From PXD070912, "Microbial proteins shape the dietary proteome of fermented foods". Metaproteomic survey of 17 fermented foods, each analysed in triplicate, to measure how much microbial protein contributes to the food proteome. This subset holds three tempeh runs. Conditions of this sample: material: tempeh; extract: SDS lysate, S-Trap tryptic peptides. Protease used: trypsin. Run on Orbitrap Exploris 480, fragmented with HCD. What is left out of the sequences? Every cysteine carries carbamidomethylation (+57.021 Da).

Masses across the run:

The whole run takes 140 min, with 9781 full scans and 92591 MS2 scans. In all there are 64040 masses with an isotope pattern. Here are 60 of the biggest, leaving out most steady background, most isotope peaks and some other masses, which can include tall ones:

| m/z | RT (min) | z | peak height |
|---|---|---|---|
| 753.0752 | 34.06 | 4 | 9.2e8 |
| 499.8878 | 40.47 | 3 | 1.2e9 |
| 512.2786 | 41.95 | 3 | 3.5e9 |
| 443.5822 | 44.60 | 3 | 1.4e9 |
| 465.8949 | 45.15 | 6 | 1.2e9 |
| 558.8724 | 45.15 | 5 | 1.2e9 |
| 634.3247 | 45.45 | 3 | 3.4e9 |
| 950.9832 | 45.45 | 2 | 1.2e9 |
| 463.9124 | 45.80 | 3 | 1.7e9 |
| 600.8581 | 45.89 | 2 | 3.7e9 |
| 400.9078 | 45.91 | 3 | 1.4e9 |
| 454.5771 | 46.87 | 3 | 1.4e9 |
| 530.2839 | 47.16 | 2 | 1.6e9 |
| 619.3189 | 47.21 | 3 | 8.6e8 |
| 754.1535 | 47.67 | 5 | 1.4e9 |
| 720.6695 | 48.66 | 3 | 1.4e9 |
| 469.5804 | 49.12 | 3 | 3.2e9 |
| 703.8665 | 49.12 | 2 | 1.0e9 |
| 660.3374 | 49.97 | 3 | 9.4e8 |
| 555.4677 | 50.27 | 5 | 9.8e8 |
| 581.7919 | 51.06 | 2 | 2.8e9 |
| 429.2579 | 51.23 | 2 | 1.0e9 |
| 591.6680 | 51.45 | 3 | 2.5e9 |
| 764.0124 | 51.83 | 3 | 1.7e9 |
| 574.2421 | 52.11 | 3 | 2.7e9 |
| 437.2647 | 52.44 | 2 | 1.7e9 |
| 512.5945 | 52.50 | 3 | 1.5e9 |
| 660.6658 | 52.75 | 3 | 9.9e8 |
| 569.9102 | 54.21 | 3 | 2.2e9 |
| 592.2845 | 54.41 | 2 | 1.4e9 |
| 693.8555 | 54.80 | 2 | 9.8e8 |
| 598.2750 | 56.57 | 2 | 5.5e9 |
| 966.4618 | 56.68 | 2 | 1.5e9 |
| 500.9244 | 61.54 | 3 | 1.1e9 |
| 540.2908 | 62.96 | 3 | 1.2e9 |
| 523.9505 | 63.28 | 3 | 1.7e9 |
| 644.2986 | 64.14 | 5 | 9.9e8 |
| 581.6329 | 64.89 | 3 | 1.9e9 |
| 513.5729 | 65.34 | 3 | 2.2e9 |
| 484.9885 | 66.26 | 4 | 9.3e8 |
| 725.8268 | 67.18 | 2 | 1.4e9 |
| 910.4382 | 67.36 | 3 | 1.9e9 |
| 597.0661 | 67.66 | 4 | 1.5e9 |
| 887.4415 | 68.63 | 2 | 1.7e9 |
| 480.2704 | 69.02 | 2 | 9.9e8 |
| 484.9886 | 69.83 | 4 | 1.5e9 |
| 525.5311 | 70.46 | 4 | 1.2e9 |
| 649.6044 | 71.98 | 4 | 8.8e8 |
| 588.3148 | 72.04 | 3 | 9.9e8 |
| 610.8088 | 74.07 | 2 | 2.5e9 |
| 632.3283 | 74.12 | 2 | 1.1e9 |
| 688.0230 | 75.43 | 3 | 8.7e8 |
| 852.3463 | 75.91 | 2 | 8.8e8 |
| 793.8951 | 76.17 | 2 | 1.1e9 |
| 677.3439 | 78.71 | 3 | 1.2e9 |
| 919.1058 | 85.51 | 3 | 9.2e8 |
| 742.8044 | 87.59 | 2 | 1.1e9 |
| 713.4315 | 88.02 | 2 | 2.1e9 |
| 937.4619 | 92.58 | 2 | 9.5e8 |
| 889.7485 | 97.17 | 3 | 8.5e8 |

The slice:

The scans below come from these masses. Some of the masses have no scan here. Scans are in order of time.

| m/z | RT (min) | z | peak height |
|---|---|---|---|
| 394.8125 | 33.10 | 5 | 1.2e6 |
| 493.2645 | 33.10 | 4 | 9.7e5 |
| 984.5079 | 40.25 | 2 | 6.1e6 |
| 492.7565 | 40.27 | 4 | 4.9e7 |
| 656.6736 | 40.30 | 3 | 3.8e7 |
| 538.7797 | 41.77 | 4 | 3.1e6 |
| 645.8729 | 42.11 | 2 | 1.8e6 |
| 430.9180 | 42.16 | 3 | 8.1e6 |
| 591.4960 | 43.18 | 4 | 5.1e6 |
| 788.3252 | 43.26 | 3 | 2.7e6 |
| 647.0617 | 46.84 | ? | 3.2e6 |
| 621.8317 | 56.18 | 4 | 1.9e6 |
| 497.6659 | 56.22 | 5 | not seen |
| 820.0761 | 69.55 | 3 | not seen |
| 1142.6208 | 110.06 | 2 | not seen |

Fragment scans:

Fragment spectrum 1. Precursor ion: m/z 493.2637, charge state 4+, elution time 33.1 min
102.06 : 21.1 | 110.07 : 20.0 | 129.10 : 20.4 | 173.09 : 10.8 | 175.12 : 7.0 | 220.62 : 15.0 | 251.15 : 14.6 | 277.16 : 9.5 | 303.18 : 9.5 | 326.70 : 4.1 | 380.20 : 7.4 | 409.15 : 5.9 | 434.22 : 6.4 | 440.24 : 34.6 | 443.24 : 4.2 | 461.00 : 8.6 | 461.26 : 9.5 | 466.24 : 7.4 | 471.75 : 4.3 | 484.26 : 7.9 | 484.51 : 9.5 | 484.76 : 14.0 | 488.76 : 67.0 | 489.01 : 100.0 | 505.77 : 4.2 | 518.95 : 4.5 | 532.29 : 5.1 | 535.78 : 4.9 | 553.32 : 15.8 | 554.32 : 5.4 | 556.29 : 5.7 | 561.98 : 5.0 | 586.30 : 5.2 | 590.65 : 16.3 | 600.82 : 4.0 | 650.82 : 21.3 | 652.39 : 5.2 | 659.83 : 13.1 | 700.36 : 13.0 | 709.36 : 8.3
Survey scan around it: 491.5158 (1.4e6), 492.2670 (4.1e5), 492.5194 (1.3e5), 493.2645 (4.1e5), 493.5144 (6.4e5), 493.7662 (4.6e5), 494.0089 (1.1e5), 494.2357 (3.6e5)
Top candidate: EASKRPPGHGATEVLHQR
Estimated confidence: fairly confident, 90%
Could also be: none
Ions assigned: a1 102.06; immonium H 110.07; a2 173.09; y1 175.12; y3++ 220.62; internal-LH 251.15; y4++ 277.16; y2 303.18; y5++ 326.70; y3 440.24; y16++++ 443.24; y17++++ 461.00; y17++++ iso1 461.26; b9-H2O++ 471.75; prec-H2O++++ 488.76; prec-NH3++++ 489.01; y9++ 505.77; y14+++ 518.95; b11-H2O++ 535.78; y4 553.32; b12-H2O++ 586.30; y16+++ 590.65; b13-H2O++ 650.82; y5 652.39; b13++ 659.83; b14-H2O++ 700.36; b14++ 709.36

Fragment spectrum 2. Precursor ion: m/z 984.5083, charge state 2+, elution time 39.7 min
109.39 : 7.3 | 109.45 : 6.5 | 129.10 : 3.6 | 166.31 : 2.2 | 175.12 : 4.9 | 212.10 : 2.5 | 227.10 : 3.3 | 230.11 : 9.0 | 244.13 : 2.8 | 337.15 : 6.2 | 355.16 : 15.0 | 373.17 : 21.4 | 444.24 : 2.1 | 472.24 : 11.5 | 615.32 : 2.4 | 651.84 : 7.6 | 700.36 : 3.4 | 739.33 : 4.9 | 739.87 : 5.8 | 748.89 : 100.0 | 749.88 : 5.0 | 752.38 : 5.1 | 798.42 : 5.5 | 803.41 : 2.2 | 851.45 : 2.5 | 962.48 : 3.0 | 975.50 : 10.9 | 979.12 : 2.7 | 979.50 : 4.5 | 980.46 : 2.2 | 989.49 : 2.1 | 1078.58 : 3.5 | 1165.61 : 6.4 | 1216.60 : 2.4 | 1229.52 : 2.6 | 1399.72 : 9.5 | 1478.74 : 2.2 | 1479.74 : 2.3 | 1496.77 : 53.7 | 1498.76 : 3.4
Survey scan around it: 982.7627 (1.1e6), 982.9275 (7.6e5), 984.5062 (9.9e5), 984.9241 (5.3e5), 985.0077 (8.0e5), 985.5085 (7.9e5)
Top candidate: [+42.0106]-TTQVPPHSVQVHTTTHR
Estimated confidence: confident, 99%
Could also be: none
Ions assigned: y1 175.12; internal-TQ-H2O 212.10; b2-H2O 227.10; internal-TQ 230.11; b3-H2O 355.16; b3 373.17; a4 444.24; b4 472.24; y5 615.32; y11++ 651.84; y12++ 700.36; y13++ 748.89; y6 752.38; y14++ 798.42; b7 803.41; y7 851.45; y8-NH3 962.48; prec-H2O++ 975.50; y8 979.50; y9 1078.58; y10 1165.61; y12 1399.72; y13-NH3 1479.74; y13 1496.77

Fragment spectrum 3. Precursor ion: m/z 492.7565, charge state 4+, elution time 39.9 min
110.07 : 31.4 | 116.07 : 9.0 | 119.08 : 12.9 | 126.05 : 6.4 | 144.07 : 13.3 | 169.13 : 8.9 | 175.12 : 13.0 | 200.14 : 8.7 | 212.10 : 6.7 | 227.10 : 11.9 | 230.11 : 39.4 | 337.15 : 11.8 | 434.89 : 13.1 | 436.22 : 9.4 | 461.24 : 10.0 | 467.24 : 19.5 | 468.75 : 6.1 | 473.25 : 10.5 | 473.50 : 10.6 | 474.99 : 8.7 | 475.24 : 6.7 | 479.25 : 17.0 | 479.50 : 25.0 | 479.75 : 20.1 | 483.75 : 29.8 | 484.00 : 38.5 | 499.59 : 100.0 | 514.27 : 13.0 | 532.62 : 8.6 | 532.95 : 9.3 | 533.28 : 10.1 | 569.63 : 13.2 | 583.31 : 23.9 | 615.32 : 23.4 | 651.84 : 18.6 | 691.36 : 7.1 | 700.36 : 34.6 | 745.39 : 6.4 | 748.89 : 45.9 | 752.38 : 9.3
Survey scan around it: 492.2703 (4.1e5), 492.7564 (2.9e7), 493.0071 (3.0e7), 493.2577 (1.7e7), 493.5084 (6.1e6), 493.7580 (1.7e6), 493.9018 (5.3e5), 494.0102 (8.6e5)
The same neutral mass as scan 2, in a different charge state and at about the same time. Shared peaks include scan 2's y1, y5, y6, y11++, y12++ and y13++.
Top candidate: [+42.0106]-TTQVPPHSVQVHTTTHR
Estimated confidence: confident, 99%
Could also be: none
Ions assigned: immonium H 110.07; a1 116.07; b1 144.07; y1 175.12; internal-TQ-H2O 212.10; b2-H2O 227.10; internal-TQ 230.11; y11+++ 434.89; y12+++ 467.24; y13+++ 499.59; y4 514.27; y14+++ 532.62; y14+++ iso1 532.95; y10++ 583.31; y5 615.32; y11++ 651.84; y12-H2O++ 691.36; y12++ 700.36; y13++ 748.89; y6 752.38

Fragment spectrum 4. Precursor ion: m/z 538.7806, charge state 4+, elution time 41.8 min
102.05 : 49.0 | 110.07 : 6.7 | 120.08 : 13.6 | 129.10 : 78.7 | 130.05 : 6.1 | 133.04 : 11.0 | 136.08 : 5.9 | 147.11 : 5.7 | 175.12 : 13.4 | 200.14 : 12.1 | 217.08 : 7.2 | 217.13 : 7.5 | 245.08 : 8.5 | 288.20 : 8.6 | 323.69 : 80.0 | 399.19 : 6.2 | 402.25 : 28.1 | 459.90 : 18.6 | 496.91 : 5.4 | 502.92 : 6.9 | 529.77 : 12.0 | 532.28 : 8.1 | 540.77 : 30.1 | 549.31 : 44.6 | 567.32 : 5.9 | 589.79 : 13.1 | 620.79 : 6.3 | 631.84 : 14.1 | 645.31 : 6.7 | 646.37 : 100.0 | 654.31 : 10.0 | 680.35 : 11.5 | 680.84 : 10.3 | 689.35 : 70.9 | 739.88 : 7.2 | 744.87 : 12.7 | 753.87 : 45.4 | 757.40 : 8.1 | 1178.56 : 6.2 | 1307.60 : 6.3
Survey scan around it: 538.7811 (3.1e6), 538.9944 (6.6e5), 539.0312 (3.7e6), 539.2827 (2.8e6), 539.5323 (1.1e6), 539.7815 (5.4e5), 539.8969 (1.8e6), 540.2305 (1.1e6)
Top candidate: AKSSSRKTISSEDEPFNLR
Estimated confidence: confident, 99%
Could also be: none
Ions assigned: immonium E 102.05; immonium F 120.08; y1 175.12; b2 200.14; internal-SE 217.08; internal-ED 245.08; y2 288.20; y5++ 323.69; y3 402.25; b13+++ 459.90; b14+++ 502.92; y4 549.31; b11++ 567.32; b12++ 631.84; y11-NH3++ 645.31; y5 646.37; b13-H2O++ 680.35; b13-NH3++ 680.84; b13++ 689.35; b14-H2O++ 744.87; b14++ 753.87; y6-H2O 757.40

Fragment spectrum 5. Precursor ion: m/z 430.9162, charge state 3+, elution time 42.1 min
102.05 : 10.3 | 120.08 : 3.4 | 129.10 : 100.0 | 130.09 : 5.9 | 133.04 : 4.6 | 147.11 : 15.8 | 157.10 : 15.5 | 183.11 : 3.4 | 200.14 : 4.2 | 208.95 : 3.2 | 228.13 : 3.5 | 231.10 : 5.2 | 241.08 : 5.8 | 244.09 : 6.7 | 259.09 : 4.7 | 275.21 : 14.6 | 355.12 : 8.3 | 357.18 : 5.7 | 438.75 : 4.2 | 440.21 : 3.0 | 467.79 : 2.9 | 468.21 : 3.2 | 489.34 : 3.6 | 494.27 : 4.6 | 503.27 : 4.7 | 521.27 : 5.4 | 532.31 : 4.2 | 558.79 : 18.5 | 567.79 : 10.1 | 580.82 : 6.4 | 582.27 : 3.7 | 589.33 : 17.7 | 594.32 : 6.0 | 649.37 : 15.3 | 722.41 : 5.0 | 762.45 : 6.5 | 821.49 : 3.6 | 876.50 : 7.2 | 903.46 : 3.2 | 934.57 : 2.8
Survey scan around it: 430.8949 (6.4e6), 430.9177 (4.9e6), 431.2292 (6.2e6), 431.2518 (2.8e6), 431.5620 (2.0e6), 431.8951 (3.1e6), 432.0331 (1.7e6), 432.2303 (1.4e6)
Top candidate: INELVKGFDKK
Estimated confidence: confident, 99%
Could also be: none
Ions assigned: immonium E 102.05; immonium F 120.08; y1-H2O 129.10; y1-NH3 130.09; y1 147.11; a2 200.14; b2 228.13; y2 275.21; b3 357.18; y8++ 467.79; y9++ 532.31; y10-NH3++ 580.82; y10++ 589.33; y5 594.32; y6 722.41; y7 821.49; y8 934.57

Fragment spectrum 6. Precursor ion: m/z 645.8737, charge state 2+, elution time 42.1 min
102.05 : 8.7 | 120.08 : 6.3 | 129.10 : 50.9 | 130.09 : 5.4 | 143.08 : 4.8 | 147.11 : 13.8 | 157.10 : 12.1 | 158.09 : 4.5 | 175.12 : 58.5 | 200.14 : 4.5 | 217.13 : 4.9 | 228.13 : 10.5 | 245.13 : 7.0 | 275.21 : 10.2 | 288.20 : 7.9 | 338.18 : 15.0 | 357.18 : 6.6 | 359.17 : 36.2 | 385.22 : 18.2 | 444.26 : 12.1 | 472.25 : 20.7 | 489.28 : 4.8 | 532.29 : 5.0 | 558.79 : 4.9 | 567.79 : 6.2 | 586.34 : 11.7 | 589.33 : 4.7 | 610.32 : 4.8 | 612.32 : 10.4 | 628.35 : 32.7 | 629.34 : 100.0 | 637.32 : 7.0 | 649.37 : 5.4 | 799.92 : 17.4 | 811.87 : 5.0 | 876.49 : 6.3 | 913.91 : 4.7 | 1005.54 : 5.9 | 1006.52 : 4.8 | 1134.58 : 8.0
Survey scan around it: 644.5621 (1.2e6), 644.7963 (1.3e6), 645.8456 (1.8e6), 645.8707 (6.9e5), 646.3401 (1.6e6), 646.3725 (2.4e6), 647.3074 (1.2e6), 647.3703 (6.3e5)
The same neutral mass as scan 5, in a different charge state and at about the same time. The peaks in common include scan 5's b2, b3, y1, y2 and y10++.
Top candidate: INELVKGFDKK
Estimated confidence: fairly confident, 90%
Could also be: none
Ions assigned: immonium E 102.05; immonium F 120.08; y1-H2O 129.10; y1-NH3 130.09; y1 147.11; a2 200.14; b2 228.13; y2 275.21; b3 357.18; y10++ 589.33

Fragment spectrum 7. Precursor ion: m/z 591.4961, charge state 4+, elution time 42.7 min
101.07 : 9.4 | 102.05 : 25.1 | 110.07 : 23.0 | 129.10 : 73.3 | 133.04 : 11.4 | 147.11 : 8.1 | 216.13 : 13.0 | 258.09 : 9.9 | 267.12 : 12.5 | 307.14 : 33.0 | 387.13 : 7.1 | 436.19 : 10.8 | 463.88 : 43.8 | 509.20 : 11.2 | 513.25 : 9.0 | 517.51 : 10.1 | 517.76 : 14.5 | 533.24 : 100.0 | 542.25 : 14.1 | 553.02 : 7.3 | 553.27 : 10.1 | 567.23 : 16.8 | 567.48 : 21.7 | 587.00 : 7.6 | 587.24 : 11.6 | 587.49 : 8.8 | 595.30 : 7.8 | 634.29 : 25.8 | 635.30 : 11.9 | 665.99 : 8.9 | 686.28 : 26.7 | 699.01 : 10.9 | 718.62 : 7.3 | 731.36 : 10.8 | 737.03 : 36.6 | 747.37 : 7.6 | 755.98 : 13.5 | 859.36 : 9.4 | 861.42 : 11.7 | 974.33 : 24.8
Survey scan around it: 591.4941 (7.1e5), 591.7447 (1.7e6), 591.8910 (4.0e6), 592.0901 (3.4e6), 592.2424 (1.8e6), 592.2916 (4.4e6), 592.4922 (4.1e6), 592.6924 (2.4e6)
Top candidate: PPQCSCEDIRLNSCHSDCK
Estimated confidence: leaning, 80%
Could also be: none
Ions assigned: immonium Q 101.07; immonium E 102.05; immonium H 110.07; y1-H2O 129.10; immonium C(cam) 133.04; y1 147.11; y2 307.14; y11+++ 463.88; y4 509.20; y18++++ 567.23; y18++++ iso1 567.48; prec-H2O++++ 587.00; prec-NH3++++ 587.24; prec-NH3++++ iso1 587.49; b17+++ 686.28; y18+++ 755.98; b14++ 859.36; b8 974.33

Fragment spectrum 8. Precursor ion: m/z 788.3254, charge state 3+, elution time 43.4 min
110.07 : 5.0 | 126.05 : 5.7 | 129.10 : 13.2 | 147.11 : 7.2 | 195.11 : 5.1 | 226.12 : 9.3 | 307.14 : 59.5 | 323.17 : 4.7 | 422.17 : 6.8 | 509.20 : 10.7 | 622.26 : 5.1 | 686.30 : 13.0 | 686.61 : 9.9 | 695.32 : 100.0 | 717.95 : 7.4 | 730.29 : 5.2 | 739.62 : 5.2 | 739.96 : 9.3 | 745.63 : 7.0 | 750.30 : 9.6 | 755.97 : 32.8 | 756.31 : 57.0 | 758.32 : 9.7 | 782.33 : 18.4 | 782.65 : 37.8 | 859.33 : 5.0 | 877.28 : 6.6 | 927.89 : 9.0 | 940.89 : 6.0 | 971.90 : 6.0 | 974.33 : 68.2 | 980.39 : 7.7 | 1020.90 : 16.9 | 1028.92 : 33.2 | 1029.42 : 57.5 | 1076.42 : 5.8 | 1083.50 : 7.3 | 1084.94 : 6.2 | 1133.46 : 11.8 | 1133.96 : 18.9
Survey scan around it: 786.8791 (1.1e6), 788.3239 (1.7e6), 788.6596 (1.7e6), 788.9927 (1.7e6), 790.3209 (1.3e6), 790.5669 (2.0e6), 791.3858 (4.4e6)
Top candidate: PPQCSCEDIRLNSCHSDCK
Estimated confidence: confident, 99%
Could also be: none
Ions assigned: immonium H 110.07; y1-H2O 129.10; y1 147.11; b2 195.11; internal-PQ 226.12; y2 307.14; b3 323.17; y3 422.17; y4 509.20; b10++ 622.26; y11++ 695.32; y18+++ 755.97; y18+++ iso1 756.31; prec-H2O+++ 782.33; prec-NH3+++ 782.65; b15++ 927.89; y15++ 940.89; b8 974.33; y16++ 1020.90; b17++ 1028.92; b17++ iso1 1029.42; y17-NH3++ 1076.42; y17++ 1084.94; y18++ 1133.46; y18++ iso1 1133.96

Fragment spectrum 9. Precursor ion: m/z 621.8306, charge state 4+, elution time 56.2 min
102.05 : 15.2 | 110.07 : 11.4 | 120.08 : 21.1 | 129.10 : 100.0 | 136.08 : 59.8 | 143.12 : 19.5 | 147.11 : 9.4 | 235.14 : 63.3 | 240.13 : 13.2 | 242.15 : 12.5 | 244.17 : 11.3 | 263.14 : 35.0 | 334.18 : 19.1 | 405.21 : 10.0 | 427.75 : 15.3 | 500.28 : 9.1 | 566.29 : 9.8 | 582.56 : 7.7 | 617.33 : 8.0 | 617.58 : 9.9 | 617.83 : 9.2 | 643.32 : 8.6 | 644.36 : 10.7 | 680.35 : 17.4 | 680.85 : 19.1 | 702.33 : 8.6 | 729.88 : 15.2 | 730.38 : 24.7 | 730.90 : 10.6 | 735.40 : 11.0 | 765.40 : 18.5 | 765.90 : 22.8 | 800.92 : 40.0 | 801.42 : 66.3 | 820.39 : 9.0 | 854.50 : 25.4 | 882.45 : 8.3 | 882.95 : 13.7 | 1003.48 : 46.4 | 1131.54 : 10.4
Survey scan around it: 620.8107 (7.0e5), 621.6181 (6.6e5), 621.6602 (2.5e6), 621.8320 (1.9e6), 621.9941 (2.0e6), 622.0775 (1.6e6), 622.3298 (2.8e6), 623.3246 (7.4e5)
Top candidate: TGHTEFVDKTSEAVKPISLEAPK
Estimated confidence: fairly confident, 90%
Could also be: none
Ions assigned: immonium E 102.05; immonium H 110.07; immonium F 120.08; y1-H2O 129.10; y1 147.11; y2 244.17; y8++ 427.75; prec-H2O++++ 617.33; prec-NH3++++ 617.58; prec-NH3++++ iso1 617.83; y6 644.36; b13++ 702.33; y8 854.50
Likely co-fragmented peptide: VYAAVVEKPGDSFPNAAK (3+), giving b2 263.14; b3 334.18; b4 405.21; y5 500.28; y10 1003.48

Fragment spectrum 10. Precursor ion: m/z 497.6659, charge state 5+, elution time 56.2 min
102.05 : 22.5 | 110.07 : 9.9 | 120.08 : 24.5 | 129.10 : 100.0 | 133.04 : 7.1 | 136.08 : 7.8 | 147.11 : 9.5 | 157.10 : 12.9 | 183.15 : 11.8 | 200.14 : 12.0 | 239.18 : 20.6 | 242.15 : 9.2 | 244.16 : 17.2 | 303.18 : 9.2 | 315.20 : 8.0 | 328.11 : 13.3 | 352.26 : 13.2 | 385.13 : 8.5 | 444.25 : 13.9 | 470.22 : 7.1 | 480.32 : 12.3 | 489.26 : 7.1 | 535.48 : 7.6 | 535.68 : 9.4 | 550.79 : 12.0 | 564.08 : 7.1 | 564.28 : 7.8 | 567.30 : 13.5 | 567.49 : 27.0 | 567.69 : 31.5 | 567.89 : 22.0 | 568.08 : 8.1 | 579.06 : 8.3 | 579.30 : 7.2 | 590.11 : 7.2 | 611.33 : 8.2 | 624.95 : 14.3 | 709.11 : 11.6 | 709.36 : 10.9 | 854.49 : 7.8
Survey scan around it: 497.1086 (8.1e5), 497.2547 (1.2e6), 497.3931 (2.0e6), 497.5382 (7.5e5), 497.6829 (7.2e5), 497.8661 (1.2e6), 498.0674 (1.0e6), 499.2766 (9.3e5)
The same neutral mass as scan 9, at another charge and at about the same time. Shared peaks include that scan's y1, y2 and y8.
Top candidate: TGHTEFVDKTSEAVKPISLEAPK
Estimated confidence: tentative, 60%
Could also be: none
Ions assigned: immonium E 102.05; immonium H 110.07; immonium F 120.08; y1-H2O 129.10; y1 147.11; y2 244.16; y3 315.20; y4 444.25; y8 854.49

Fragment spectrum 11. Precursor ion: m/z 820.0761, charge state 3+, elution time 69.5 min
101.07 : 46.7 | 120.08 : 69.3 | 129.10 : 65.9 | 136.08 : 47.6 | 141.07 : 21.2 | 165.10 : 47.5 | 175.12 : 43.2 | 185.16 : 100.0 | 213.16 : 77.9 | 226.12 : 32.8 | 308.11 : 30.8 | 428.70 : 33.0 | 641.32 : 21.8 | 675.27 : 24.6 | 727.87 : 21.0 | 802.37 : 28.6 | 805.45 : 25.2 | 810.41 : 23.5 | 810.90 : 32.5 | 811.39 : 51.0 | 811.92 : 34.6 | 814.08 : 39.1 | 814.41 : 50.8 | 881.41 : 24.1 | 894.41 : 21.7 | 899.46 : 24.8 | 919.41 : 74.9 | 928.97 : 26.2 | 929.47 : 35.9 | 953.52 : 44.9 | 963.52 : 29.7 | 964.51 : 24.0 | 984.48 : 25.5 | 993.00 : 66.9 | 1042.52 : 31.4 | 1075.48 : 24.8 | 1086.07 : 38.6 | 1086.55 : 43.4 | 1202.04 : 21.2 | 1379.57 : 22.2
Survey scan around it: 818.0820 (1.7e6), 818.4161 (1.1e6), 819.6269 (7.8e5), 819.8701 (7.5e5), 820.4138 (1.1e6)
Top candidate: GTQSVQFSREPNNLYNLNTFK with an M+1 precursor
Estimated confidence: fairly confident, 90%
Could also be: none
Ions assigned: immonium Q 101.07; immonium F 120.08; y1-H2O 129.10; immonium Y 136.08; b2-H2O 141.07; y13++ 811.92; y7 899.46; y15++ 928.97; y15++ iso1 929.47; y16-NH3++ 984.48; y16++ 993.00; y17++ 1042.52

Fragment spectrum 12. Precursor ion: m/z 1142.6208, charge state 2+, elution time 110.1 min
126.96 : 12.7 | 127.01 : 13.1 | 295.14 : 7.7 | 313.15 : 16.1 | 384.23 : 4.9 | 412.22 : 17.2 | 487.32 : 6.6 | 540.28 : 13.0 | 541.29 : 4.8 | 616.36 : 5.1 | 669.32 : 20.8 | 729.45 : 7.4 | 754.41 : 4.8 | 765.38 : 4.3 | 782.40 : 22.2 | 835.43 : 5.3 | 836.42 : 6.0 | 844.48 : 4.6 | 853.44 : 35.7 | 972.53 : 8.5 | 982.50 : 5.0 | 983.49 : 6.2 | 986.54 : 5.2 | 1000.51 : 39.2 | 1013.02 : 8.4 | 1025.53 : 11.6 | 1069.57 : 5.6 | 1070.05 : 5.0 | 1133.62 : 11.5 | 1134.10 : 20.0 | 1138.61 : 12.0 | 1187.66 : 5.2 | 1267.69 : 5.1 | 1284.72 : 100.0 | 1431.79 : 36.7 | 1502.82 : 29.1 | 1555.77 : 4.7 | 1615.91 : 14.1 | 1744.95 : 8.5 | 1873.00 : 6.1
Top candidate: PSQVQELAFPGSAKDIENLIK
Estimated confidence: fairly confident, 90%
Could also be: none
Ions assigned: b3-H2O 295.14; b3 313.15; a4 384.23; b4 412.22; y4 487.32; b5 540.28; y5 616.36; b6 669.32; y6 729.45; a7 754.41; b7-NH3 765.38; b7 782.40; b8-H2O 835.43; b8-NH3 836.42; y7 844.48; b8 853.44; b9-H2O 982.50; b9-NH3 983.49; y18++ 986.54; b9 1000.51; b19++ 1013.02; b20++ 1069.57; prec-H2O++ 1133.62; prec-NH3++ 1134.10; y11 1187.66; y12-NH3 1267.69; y12 1284.72; y13 1431.79; y14 1502.82; b15 1555.77; y15 1615.91; y16 1744.95; y17 1873.00

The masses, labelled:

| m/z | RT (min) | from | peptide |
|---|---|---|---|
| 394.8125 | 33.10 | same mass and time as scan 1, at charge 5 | EASKRPPGHGATEVLHQR |
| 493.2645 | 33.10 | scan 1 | EASKRPPGHGATEVLHQR |
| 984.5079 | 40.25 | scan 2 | [+42.0106]-TTQVPPHSVQVHTTTHR |
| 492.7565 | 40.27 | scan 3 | [+42.0106]-TTQVPPHSVQVHTTTHR |
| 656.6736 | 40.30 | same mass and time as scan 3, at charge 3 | [+42.0106]-TTQVPPHSVQVHTTTHR |
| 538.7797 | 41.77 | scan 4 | AKSSSRKTISSEDEPFNLR |
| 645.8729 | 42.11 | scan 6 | INELVKGFDKK |
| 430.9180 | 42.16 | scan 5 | INELVKGFDKK |
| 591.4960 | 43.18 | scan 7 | PPQCSCEDIRLNSCHSDCK (uncertain) |
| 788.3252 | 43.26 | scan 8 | PPQCSCEDIRLNSCHSDCK |
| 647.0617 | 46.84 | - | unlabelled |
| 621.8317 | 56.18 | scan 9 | TGHTEFVDKTSEAVKPISLEAPK |
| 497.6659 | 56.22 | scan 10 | TGHTEFVDKTSEAVKPISLEAPK (uncertain) |
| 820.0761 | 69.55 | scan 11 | GTQSVQFSREPNNLYNLNTFK with an M+1 precursor |
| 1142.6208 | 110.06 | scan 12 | PSQVQELAFPGSAKDIENLIK |